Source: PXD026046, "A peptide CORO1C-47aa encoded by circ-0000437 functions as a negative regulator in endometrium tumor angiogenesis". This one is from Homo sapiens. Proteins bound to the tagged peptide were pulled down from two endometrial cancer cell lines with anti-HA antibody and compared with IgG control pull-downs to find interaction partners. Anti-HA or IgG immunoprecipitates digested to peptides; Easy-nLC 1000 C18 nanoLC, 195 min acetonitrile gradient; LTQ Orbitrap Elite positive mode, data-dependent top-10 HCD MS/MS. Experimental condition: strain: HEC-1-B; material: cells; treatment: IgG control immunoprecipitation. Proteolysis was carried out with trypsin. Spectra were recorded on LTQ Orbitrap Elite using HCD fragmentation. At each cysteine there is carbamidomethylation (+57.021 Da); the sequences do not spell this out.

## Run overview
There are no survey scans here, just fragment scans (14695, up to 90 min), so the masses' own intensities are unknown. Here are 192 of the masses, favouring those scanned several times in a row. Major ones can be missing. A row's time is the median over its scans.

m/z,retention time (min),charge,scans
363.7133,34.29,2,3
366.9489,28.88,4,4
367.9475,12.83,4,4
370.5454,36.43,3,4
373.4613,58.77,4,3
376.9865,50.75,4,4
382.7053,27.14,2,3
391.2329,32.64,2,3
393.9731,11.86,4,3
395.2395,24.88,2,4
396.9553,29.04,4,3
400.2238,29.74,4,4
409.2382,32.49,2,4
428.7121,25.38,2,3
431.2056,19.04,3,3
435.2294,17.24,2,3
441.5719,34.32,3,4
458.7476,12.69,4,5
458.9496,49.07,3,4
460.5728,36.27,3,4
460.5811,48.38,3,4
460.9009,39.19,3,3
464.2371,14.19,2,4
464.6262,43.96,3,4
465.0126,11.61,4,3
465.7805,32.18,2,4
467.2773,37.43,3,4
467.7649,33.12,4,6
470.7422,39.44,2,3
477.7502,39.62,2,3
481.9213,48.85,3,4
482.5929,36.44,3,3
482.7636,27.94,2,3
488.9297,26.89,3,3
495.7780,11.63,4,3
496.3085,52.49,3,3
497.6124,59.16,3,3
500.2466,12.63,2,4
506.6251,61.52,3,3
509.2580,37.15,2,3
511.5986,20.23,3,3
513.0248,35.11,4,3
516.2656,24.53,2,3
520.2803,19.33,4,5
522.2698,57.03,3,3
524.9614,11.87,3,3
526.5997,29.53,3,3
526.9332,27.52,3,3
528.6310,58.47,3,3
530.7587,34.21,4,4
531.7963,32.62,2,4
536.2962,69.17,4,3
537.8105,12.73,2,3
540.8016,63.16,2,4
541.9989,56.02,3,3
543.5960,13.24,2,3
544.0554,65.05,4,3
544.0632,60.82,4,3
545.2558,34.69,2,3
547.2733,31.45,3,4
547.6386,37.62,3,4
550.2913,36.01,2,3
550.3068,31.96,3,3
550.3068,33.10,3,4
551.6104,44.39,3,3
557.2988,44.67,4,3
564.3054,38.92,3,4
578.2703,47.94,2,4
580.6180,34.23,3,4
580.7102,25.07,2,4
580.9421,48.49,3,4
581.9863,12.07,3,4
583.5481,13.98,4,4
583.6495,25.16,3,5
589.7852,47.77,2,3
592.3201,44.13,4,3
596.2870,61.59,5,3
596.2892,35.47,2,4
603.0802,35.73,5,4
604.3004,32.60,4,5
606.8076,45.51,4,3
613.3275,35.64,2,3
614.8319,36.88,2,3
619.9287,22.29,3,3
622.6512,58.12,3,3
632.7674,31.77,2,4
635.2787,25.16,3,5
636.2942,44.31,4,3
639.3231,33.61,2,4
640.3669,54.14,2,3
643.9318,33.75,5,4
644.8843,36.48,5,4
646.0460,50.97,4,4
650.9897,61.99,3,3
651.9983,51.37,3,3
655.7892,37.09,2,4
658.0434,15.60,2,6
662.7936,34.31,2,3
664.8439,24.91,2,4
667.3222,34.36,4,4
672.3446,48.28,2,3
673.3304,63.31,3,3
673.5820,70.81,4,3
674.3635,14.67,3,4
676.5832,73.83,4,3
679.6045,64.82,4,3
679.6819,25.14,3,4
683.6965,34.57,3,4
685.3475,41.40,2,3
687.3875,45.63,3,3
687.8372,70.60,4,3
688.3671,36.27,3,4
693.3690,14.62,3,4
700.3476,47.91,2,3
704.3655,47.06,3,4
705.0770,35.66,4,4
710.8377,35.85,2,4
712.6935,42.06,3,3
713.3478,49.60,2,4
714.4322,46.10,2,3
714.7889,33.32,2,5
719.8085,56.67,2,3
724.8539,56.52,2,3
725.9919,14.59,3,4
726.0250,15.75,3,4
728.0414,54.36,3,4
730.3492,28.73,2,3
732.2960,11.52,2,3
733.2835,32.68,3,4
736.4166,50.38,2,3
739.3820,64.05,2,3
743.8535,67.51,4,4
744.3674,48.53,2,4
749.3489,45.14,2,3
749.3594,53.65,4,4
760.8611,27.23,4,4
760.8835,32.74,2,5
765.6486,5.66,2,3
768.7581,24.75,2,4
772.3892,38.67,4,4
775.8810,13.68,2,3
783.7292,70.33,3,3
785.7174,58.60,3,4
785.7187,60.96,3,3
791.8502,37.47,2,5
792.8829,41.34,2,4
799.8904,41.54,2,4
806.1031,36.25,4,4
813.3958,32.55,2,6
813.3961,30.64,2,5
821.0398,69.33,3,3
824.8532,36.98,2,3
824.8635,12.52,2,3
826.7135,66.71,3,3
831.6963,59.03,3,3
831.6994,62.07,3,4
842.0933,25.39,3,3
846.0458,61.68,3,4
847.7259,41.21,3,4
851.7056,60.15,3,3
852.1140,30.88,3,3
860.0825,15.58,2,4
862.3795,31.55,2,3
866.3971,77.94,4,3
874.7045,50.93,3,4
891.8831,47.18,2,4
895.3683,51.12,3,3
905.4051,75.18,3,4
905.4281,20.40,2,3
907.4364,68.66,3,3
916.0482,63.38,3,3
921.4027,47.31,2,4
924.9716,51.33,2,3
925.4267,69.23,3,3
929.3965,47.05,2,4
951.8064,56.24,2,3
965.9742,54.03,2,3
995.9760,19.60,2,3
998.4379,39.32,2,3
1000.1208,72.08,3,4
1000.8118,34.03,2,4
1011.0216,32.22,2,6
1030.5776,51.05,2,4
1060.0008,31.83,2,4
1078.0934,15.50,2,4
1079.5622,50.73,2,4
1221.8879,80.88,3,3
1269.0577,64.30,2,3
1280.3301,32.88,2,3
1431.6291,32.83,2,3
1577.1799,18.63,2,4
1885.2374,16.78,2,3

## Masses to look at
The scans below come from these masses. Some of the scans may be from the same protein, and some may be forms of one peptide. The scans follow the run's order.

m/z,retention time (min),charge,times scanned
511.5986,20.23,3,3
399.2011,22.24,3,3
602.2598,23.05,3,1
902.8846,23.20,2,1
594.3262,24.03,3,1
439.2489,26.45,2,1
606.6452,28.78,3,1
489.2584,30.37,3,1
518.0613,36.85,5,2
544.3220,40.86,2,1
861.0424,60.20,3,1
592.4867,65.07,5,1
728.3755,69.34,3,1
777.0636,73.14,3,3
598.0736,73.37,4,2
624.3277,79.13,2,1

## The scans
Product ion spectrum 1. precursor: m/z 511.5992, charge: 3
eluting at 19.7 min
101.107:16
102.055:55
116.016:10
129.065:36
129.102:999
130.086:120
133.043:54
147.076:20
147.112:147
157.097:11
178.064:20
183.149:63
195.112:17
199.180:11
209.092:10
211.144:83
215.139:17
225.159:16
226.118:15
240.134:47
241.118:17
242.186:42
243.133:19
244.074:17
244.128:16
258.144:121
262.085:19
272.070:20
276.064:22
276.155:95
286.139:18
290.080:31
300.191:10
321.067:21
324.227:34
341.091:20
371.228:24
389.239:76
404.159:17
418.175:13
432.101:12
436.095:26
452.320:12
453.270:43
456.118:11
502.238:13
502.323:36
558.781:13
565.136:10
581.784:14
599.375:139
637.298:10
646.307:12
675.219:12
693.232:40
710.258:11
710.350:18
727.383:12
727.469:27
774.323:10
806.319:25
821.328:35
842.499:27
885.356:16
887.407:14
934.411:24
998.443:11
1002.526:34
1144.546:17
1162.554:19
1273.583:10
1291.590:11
Match: LKECCDKPLLEK
Estimated confidence: 0.99
Fragment matches:
mz,ion
147.11,y1
276.16,y2
389.24,y3
502.32,y4
599.38,y5
300.19,y5 2+
727.47,y6
842.50,y7
1002.53,y8
1162.55,y9
581.78,y9 2+
1291.59,y10
646.31,y10 2+
710.35,y11 2+
242.19,b2
371.23,b3
806.32,b6
934.41,b7
1144.55,b9
129.10,y1-H2O
130.09,y1-NH3
258.14,y2-H2O
1273.58,y10-H2O
637.30,y10-H2O 2+
225.16,b2-NH3
324.23,PLL internal
404.16,CDK internal
418.18,KEC internal
436.10,CCD internal
452.32,KPLL internal
453.27,PLLE internal
565.14,ECCD internal
101.11,immonium K
102.06,immonium E
133.04,immonium C(cam)

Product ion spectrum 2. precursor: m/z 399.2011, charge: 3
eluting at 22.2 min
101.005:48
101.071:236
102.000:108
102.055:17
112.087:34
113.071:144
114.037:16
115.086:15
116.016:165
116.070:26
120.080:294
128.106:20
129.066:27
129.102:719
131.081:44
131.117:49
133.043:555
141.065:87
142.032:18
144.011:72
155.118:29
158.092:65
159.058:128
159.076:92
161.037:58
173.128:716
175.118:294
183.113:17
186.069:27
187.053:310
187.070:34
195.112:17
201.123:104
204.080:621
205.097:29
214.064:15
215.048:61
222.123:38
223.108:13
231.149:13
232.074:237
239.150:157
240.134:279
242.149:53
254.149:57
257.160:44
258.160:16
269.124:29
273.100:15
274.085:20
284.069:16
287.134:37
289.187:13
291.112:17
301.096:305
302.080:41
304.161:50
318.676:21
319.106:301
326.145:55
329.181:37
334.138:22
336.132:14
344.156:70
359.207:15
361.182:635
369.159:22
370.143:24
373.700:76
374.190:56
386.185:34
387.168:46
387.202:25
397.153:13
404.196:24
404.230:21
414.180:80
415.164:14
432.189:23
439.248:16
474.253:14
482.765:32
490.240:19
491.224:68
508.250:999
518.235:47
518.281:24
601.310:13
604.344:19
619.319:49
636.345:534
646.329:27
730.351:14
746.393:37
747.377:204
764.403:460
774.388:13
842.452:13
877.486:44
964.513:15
Match: CASLQKFGER
Estimated confidence: 0.50
Not ruled out: CASIQKFGER (0.50)
Fragment matches (first sequence):
mz,ion
175.12,y1
304.16,y2
361.18,y3
508.25,y4
636.35,y5
318.68,y5 2+
764.40,y6
877.49,y7
439.25,y7 2+
964.51,y8
482.77,y8 2+
518.28,y9 2+
232.07,b2
319.11,b3
432.19,b4
158.09,y1-NH3
287.13,y2-NH3
344.16,y3-NH3
490.24,y4-H2O
491.22,y4-NH3
619.32,y5-NH3
746.39,y6-H2O
747.38,y6-NH3
373.70,y6-H2O 2+
374.19,y6-NH3 2+
474.25,y8-NH3 2+
214.06,b2-H2O
301.10,b3-H2O
414.18,b4-H2O
133.04,a1
204.08,a2
291.11,a3
404.20,a4
131.08,AS-CO internal
141.07,AS-H2O internal
159.08,AS internal
173.13,SL-CO internal
183.11,SL-H2O internal
187.07,GE internal
201.12,SL internal
205.10,FG internal
242.15,LQ internal
257.16,QK internal
329.18,SLQ internal
334.14,FGE internal
404.23,QKF internal
101.07,immonium Q
102.06,immonium E
112.09,immonium R-NH3
120.08,immonium F

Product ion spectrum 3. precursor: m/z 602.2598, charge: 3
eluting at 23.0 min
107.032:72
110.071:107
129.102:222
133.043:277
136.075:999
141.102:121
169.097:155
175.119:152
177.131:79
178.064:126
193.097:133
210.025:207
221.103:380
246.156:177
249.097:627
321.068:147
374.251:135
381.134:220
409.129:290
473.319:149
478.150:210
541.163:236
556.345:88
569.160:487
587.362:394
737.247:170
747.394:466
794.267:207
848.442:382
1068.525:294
Match: [Gln->pyro-Glu]-QHCCPAGYTCNVKAR
Estimated confidence: 0.99
Fragment matches:
mz,ion
175.12,y1
246.16,y2
374.25,y3
473.32,y4
587.36,y5
747.39,y6
848.44,y7
1068.53,y9
249.10,b2
409.13,b3
569.16,b4
737.25,b6
794.27,b7
221.10,a2
381.13,a3
541.16,a4
141.10,PA-CO internal
169.10,PA internal
321.07,CC internal
110.07,immonium H
133.04,immonium C(cam)
136.08,immonium Y

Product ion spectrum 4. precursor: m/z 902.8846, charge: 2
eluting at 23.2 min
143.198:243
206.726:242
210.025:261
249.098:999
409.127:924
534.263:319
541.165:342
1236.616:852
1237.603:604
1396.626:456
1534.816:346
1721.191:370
Match: [Gln->pyro-Glu]-QHCCPAGYTCNVKAR
Estimated confidence: 0.60
Fragment matches:
mz,ion
1236.62,y11
1396.63,y12
249.10,b2
409.13,b3

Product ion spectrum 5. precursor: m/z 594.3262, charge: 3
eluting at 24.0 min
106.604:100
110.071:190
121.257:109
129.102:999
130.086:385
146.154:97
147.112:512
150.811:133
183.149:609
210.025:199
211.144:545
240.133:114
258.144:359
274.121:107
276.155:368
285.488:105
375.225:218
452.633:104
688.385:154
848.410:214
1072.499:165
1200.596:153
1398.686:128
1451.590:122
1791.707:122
Match: KPLLEKSHCIAEVEK
Estimated confidence: 0.99
Fragment matches:
mz,ion
147.11,y1
276.16,y2
375.23,y3
688.39,y6
848.41,y7
1072.50,y9
1200.60,y10
129.10,y1-H2O
130.09,y1-NH3
258.14,y2-H2O
183.15,PL-CO internal
211.14,PL internal
274.12,CI internal
110.07,immonium H

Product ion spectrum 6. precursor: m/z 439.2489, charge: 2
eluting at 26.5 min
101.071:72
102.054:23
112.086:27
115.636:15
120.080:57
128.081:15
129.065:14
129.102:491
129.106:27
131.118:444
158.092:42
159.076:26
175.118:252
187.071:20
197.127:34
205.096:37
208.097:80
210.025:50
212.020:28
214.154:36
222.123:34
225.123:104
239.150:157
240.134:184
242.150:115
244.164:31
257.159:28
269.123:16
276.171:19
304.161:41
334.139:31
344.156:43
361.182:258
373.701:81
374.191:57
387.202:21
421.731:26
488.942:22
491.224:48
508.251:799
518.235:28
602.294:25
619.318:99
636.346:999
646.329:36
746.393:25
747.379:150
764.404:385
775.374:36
Match: LQKFGER
Estimated confidence: 0.50
Not ruled out: IQKFGER (0.50)
Fragment matches (first sequence):
mz,ion
175.12,y1
304.16,y2
361.18,y3
508.25,y4
636.35,y5
764.40,y6
242.15,b2
158.09,y1-NH3
344.16,y3-NH3
491.22,y4-NH3
619.32,y5-NH3
746.39,y6-H2O
747.38,y6-NH3
373.70,y6-H2O 2+
374.19,y6-NH3 2+
225.12,b2-NH3
214.15,a2
159.08,GE-CO internal
187.07,GE internal
205.10,FG internal
257.16,QK internal
276.17,KF internal
334.14,FGE internal
101.07,immonium Q
102.05,immonium E
112.09,immonium R-NH3
120.08,immonium F

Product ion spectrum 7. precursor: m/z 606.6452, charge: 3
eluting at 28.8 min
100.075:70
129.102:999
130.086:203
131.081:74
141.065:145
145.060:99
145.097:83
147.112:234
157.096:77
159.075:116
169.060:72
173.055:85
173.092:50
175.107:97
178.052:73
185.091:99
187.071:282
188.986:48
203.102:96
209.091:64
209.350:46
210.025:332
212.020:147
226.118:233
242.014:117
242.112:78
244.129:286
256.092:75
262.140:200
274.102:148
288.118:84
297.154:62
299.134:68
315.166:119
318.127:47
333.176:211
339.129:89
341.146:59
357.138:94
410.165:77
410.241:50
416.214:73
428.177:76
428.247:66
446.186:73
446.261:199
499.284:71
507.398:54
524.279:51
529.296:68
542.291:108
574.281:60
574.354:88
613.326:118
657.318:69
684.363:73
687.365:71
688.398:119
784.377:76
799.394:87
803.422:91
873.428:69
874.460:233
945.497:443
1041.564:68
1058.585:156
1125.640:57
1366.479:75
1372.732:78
Match: AN[Deamidated]GTTADKIAADNKLADK
Estimated confidence: 0.95
Fragment matches:
mz,ion
147.11,y1
262.14,y2
333.18,y3
446.26,y4
574.35,y5
688.40,y6
803.42,y7
874.46,y8
945.50,y9
1058.59,y10
1372.73,y13
187.07,b2
446.19,b5
873.43,b9
129.10,y1-H2O
130.09,y1-NH3
244.13,y2-H2O
315.17,y3-H2O
428.25,y4-H2O
1041.56,y10-NH3
169.06,b2-H2O
428.18,b5-H2O
159.08,a2
145.06,N[Deamidated]G-CO internal
145.10,TA-CO internal
173.06,N[Deamidated]G internal
173.09,TA internal
175.11,TT-CO internal
185.09,TT-H2O internal
203.10,TT internal
256.09,N[Deamidated]GT-H2O internal
274.10,N[Deamidated]GT internal
288.12,TAD internal
416.21,TADK internal

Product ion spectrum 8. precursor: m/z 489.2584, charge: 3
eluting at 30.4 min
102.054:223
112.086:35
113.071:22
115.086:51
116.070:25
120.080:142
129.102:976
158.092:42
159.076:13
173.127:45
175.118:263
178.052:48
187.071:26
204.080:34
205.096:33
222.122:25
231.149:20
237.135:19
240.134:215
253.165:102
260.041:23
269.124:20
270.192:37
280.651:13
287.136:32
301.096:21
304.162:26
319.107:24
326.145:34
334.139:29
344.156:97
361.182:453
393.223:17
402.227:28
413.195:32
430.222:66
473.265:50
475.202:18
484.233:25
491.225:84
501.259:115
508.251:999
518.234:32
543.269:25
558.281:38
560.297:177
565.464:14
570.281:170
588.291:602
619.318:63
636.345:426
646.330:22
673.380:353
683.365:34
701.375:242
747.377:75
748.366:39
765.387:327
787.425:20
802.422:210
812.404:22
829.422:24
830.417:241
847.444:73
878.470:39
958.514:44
Match: LRCASIQ[Deamidated]KFGER
Estimated confidence: 0.99
Fragment matches:
mz,ion
175.12,y1
304.16,y2
361.18,y3
508.25,y4
636.35,y5
765.39,y6
878.47,y7
270.19,b2
430.22,b3
501.26,b4
588.29,b5
701.38,b6
830.42,b7
958.51,b8
646.33,b11 2+
158.09,y1-NH3
287.14,y2-NH3
344.16,y3-NH3
491.23,y4-NH3
619.32,y5-NH3
747.38,y6-H2O
748.37,y6-NH3
253.17,b2-NH3
413.20,b3-NH3
484.23,b4-NH3
570.28,b5-H2O
683.37,b6-H2O
812.40,b7-H2O
402.23,a3
473.27,a4
560.30,a5
673.38,a6
802.42,a7
159.08,AS internal
187.07,GE internal
205.10,FG internal
301.10,CAS-H2O internal
319.11,CAS internal
334.14,FGE internal
102.05,immonium E
112.09,immonium R-NH3
120.08,immonium F

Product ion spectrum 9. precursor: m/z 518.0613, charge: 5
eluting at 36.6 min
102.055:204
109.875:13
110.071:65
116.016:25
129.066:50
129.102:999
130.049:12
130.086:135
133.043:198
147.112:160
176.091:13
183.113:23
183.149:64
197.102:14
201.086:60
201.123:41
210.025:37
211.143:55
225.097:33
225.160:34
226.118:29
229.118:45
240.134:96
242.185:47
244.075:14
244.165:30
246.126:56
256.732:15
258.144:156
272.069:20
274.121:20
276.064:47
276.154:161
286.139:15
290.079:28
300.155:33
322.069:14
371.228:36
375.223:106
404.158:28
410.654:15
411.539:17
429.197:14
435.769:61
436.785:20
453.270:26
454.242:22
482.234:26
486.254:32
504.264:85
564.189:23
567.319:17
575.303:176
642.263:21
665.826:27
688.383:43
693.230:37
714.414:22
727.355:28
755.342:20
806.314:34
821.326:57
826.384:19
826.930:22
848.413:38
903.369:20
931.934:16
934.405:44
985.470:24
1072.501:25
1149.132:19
Relative to scan 5, the neutral mass is about 805.31 Da heavier. Recurring here: that scan's y1, y2, y3, y6, y7 and y9.
Match: LKECCDKPLLEKSHCIAEVEK
Estimated confidence: 0.99
Fragment matches:
mz,ion
147.11,y1
276.15,y2
375.22,y3
504.26,y4
575.30,y5
688.38,y6
848.41,y7
985.47,y8
1072.50,y9
826.93,y14 2+
242.19,b2
371.23,b3
806.31,b6
934.41,b7
129.10,y1-H2O
130.09,y1-NH3
258.14,y2-H2O
486.25,y4-H2O
225.16,b2-NH3
300.16,AEV internal
404.16,CDK internal
429.20,AEVE internal
453.27,PLLE internal
482.23,EKSH internal
564.19,CCDK internal
102.06,immonium E
110.07,immonium H
133.04,immonium C(cam)

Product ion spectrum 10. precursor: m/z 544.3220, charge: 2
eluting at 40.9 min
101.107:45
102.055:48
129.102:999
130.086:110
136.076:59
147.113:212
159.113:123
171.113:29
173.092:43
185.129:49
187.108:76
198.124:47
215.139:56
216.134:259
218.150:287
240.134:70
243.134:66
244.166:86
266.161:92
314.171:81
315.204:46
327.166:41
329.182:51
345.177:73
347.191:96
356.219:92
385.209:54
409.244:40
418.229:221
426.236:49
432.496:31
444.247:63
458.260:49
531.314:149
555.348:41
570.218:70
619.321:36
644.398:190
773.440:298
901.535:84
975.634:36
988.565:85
Match: VSKEILAEAK
Estimated confidence: 0.99
Fragment matches:
mz,ion
147.11,y1
218.15,y2
347.19,y3
418.23,y4
531.31,y5
266.16,y5 2+
644.40,y6
773.44,y7
901.54,y8
988.57,y9
187.11,b2
315.20,b3
444.25,b4
129.10,y1-H2O
130.09,y1-NH3
329.18,y3-H2O
426.24,b4-H2O
159.11,a2
185.13,LA internal
198.12,SK-H2O internal
215.14,EI-CO internal
216.13,SK internal
243.13,EI internal
314.17,LAE internal
327.17,SKE-H2O internal
345.18,SKE internal
356.22,EIL internal
385.21,LAEA internal
458.26,SKEI internal
101.11,immonium K
102.06,immonium E

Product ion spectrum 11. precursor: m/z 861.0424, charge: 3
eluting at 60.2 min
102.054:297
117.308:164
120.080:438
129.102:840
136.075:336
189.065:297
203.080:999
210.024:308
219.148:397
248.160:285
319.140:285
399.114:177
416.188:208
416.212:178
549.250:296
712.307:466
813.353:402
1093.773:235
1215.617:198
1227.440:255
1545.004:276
Match: not identified

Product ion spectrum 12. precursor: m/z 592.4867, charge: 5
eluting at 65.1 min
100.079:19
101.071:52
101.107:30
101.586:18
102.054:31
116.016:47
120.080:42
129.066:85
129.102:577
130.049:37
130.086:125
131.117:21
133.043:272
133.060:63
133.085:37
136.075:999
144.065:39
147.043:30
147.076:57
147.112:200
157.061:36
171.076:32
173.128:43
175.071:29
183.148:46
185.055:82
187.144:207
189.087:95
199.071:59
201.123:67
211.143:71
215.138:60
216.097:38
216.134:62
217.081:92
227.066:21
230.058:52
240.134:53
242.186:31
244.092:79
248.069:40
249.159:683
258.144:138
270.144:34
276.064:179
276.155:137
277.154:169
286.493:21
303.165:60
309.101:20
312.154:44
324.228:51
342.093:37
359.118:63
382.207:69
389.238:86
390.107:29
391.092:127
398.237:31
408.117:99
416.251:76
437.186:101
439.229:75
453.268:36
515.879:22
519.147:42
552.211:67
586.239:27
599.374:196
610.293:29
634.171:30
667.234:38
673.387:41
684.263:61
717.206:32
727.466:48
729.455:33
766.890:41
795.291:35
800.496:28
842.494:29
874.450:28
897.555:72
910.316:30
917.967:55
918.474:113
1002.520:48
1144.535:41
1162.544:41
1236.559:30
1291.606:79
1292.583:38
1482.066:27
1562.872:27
Against scan 1, the neutral mass is about 1425.62 Da heavier. The peaks in common include scan 1's y2, y3, y5, y6, y7, y8, y9 and y10.
Match: YICDN[Deamidated]QDTISSKLKECCDKPLLEK
Estimated confidence: 0.90
Not ruled out: YICDNQ[Deamidated]DTISSKLKECCDKPLLEK (0.05)
Fragment matches (first sequence):
mz,ion
147.11,y1
276.16,y2
389.24,y3
599.37,y5
727.47,y6
842.49,y7
1002.52,y8
1162.54,y9
1291.61,y10
766.89,y12 2+
874.45,y14 2+
917.97,y15 2+
277.15,b2
437.19,b3
552.21,b4
667.23,b5
795.29,b6
910.32,b7
129.10,y1-H2O
130.09,y1-NH3
258.14,y2-H2O
1144.54,y9-H2O
249.16,a2
147.08,SS-CO internal
157.06,SS-H2O internal
173.13,IS-CO internal
175.07,SS internal
183.15,PL-CO internal
187.14,TI-CO internal
189.09,DT-CO internal
199.07,DT-H2O internal
201.12,IS internal
211.14,PL internal
215.14,TI internal
216.10,N[Deamidated]Q-CO internal
216.13,SK internal
217.08,DT internal
242.19,KL internal
244.09,N[Deamidated]Q internal
248.07,CD-CO internal
276.06,CD internal
303.17,SSK internal
324.23,PLL internal
359.12,DN[Deamidated]Q internal
391.09,CDN[Deamidated] internal
416.25,ISSK internal
453.27,PLLE internal
519.15,CDN[Deamidated]Q internal
101.07,immonium Q
101.11,immonium K
102.05,immonium E
133.04,immonium C(cam)
136.08,immonium Y
918.47,y15 2+ isotope

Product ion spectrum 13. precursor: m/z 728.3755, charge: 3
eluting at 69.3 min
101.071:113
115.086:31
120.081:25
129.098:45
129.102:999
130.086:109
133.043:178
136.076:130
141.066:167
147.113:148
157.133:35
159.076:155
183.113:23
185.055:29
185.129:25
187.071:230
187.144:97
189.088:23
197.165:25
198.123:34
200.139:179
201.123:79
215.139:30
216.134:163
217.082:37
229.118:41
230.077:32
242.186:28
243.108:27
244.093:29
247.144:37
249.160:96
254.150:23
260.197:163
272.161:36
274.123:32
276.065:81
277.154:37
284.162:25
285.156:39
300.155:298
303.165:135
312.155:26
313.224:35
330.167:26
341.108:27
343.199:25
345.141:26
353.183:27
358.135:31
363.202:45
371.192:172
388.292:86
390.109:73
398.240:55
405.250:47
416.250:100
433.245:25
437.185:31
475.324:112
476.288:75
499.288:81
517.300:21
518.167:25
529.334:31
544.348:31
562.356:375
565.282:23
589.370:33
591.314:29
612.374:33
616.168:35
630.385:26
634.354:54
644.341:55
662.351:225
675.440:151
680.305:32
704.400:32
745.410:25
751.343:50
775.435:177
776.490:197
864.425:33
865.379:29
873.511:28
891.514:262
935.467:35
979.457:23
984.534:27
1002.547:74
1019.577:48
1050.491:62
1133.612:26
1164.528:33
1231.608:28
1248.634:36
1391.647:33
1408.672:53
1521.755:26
Match: ADLAKYICDNQDTISSKLK
Estimated confidence: 0.99
Fragment matches:
mz,ion
147.11,y1
260.20,y2
388.29,y3
475.32,y4
562.36,y5
675.44,y6
776.49,y7
891.51,y8
1019.58,y9
1133.61,y10
1248.63,y11
1408.67,y12
1521.76,y13
187.07,b2
300.16,b3
371.19,b4
499.29,b5
662.35,b6
775.44,b7
935.47,b8
1050.49,b9
1164.53,b10
129.10,y1-H2O
130.09,y1-NH3
242.19,y2-H2O
544.35,y5-H2O
873.51,y8-H2O
1002.55,y9-NH3
1231.61,y11-NH3
1391.65,y12-NH3
353.18,b4-H2O
644.34,b6-H2O
159.08,a2
272.16,a3
343.20,a4
634.35,a6
157.13,LA-CO internal
183.11,IS-H2O internal
185.13,LA internal
187.14,TI-CO internal
189.09,DT-CO internal
198.12,SK-H2O internal
200.14,AK internal
201.12,IS internal
215.14,TI internal
216.13,SK internal
217.08,DT internal
229.12,DL internal
230.08,DN internal
243.11,NQ internal
244.09,QD internal
249.16,YI-CO internal
274.12,IC internal
276.07,CD internal
277.15,YI internal
285.16,SSK-H2O internal
303.17,SSK internal
312.16,DTI-H2O internal
313.22,LAK internal
330.17,DTI internal
345.14,QDT internal
358.14,DNQ internal
363.20,AKY internal
390.11,CDN internal
405.25,KYI internal
416.25,ISSK internal
437.19,YIC internal
476.29,LAKY internal
518.17,CDNQ internal
565.28,KYIC internal
101.07,immonium Q
133.04,immonium C(cam)
136.08,immonium Y

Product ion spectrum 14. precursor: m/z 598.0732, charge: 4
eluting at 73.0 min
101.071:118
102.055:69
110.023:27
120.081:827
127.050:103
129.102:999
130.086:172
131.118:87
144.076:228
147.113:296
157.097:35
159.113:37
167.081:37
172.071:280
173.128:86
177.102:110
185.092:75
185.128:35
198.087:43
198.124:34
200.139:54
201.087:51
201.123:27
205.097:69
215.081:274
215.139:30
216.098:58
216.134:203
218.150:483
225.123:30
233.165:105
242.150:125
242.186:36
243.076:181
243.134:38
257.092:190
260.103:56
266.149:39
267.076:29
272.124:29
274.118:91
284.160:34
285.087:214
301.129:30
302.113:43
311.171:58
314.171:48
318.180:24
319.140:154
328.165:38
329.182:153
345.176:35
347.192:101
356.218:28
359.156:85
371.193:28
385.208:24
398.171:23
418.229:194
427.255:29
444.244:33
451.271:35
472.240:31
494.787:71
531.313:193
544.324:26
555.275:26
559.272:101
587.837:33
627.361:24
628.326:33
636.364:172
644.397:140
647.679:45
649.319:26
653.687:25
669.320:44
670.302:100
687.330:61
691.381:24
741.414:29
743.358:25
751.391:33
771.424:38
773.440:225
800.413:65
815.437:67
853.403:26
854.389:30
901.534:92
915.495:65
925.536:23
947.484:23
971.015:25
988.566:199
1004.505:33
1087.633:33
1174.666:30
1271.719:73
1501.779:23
Compared with scan 10, the neutral mass is about 1301.63 Da heavier. Shared peaks include that scan's y2, y3, y4, y5, y6, y7, y8 and y9.
Match: NGFIQSLKDDPSVSKEILAEAK
Estimated confidence: 0.99
Fragment matches:
mz,ion
147.11,y1
218.15,y2
347.19,y3
418.23,y4
531.31,y5
644.40,y6
773.44,y7
901.53,y8
451.27,y8 2+
988.57,y9
494.79,y9 2+
1087.63,y10
544.32,y10 2+
1174.67,y11
587.84,y11 2+
1271.72,y12
636.36,y12 2+
1501.78,y14
751.39,y14 2+
815.44,y15 2+
915.50,y17 2+
172.07,b2
319.14,b3
129.10,y1-H2O
130.09,y1-NH3
200.14,y2-H2O
201.12,y2-NH3
329.18,y3-H2O
971.02,y18-NH3 2+
301.13,b3-H2O
302.11,b3-NH3
144.08,a2
157.10,PS-CO internal
167.08,PS-H2O internal
177.10,GF-CO internal
185.09,PS internal
185.13,LA internal
198.09,QS-H2O internal
198.12,SK-H2O internal
201.09,AE internal
205.10,GF internal
215.14,EI-CO internal
216.10,QS internal
216.13,SK internal
225.12,EI-H2O internal
242.15,IQ internal
242.19,LK internal
243.13,EI internal
266.15,PSV-H2O internal
272.12,AEA internal
284.16,PSV internal
314.17,LAE internal
318.18,GFI internal
345.18,SKE internal
356.22,EIL internal
359.16,KDD internal
371.19,PSVS internal
385.21,LAEA internal
427.26,EILA internal
444.24,SLKD internal
472.24,LKDD internal
628.33,PSVSKE internal
101.07,immonium Q
102.06,immonium E
120.08,immonium F

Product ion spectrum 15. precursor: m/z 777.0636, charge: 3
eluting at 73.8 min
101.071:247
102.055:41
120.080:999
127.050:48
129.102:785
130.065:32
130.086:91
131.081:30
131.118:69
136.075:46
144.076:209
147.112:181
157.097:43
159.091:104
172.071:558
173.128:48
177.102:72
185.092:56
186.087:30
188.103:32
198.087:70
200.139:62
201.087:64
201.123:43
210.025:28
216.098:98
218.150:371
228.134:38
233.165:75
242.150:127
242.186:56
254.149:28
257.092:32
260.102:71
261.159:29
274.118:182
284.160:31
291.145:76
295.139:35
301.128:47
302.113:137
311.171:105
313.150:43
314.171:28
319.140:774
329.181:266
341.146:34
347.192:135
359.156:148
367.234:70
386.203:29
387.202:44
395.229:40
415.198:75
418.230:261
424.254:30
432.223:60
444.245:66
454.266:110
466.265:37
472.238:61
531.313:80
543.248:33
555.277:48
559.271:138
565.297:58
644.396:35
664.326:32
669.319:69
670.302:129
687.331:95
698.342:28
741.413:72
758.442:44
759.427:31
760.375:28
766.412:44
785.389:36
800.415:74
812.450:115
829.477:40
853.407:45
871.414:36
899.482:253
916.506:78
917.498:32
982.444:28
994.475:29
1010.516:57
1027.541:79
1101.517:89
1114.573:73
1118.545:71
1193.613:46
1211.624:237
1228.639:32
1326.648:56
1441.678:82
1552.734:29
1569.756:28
Match: none found

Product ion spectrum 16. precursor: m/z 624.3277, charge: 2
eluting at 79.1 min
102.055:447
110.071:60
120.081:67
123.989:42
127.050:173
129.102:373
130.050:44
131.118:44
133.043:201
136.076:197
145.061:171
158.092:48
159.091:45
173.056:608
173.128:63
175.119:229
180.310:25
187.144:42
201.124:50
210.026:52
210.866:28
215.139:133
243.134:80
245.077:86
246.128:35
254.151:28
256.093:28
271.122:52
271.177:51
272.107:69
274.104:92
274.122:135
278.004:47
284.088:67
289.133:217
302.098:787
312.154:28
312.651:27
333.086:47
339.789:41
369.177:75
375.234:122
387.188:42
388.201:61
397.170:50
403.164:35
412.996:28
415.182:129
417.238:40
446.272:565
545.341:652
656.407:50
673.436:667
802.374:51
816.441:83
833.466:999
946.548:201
Match: GDELCKVASLR
Estimated confidence: 0.99
Fragment matches:
mz,ion
175.12,y1
375.23,y3
446.27,y4
545.34,y5
673.44,y6
833.47,y7
417.24,y7 2+
946.55,y8
173.06,b2
302.10,b3
415.18,b4
802.37,b7
158.09,y1-NH3
271.18,y2-NH3
656.41,y6-NH3
816.44,y7-NH3
284.09,b3-H2O
397.17,b4-H2O
145.06,a2
274.10,a3
387.19,a4
173.13,SL-CO internal
201.12,SL internal
215.14,EL-CO internal
243.13,EL internal
245.08,DE internal
246.13,LC-CO internal
274.12,LC internal
289.13,CK internal
388.20,CKV internal
403.16,ELC internal
102.06,immonium E
133.04,immonium C(cam)

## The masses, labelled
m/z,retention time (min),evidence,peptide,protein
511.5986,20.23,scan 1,LKECCDKPLLEK,"ALB of Bos taurus, a contaminant"
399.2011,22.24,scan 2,CASLQKFGER (I or L uncertain),"ALB of Bos taurus, a contaminant"
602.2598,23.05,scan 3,[Gln->pyro-Glu]-QHCCPAGYTCNVKAR,GRN
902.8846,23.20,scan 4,[Gln->pyro-Glu]-QHCCPAGYTCNVKAR (uncertain),"GRN, if the peptide is right"
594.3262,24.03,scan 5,KPLLEKSHCIAEVEK,"ALB of Bos taurus, a contaminant"
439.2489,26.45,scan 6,LQKFGER (I or L uncertain),"ALB of Bos taurus, a contaminant"
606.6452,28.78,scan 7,AN[Deamidated]GTTADKIAADNKLADK,"spa of Staphylococcus aureus, a contaminant"
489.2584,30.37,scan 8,LRCASIQ[Deamidated]KFGER,"ALB of Bos taurus, a contaminant"
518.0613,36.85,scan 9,LKECCDKPLLEKSHCIAEVEK,"ALB of Bos taurus, a contaminant"
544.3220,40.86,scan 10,VSKEILAEAK,"spa of Staphylococcus aureus, a contaminant"
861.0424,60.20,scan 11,unknown,-
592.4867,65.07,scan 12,YICDN[Deamidated]QDTISSKLKECCDKPLLEK (site uncertain),"ALB of Bos taurus, a contaminant"
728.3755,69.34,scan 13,ADLAKYICDNQDTISSKLK,"ALB of Bos taurus, a contaminant"
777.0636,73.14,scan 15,unknown,-
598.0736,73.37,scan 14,NGFIQSLKDDPSVSKEILAEAK,"spa of Staphylococcus aureus, a contaminant"
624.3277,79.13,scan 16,GDELCKVASLR,"ALB of Bos taurus, a contaminant"

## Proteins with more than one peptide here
- Scans 1, 2, 5, 6, 8, 9, 12, 13 and 16: 9 peptides of Albumin (ALB, P02769, Bos taurus), a common contaminant. These scans cover residues 95-105, 221-232 and 281-318 of its 607 residues.
- Scans 7, 10 and 14: 3 peptides of Immunoglobulin G-binding protein A (spa, P38507, Staphylococcus aureus), a common contaminant. These scans cover residues 297-318 and 429-446 of its 508 residues.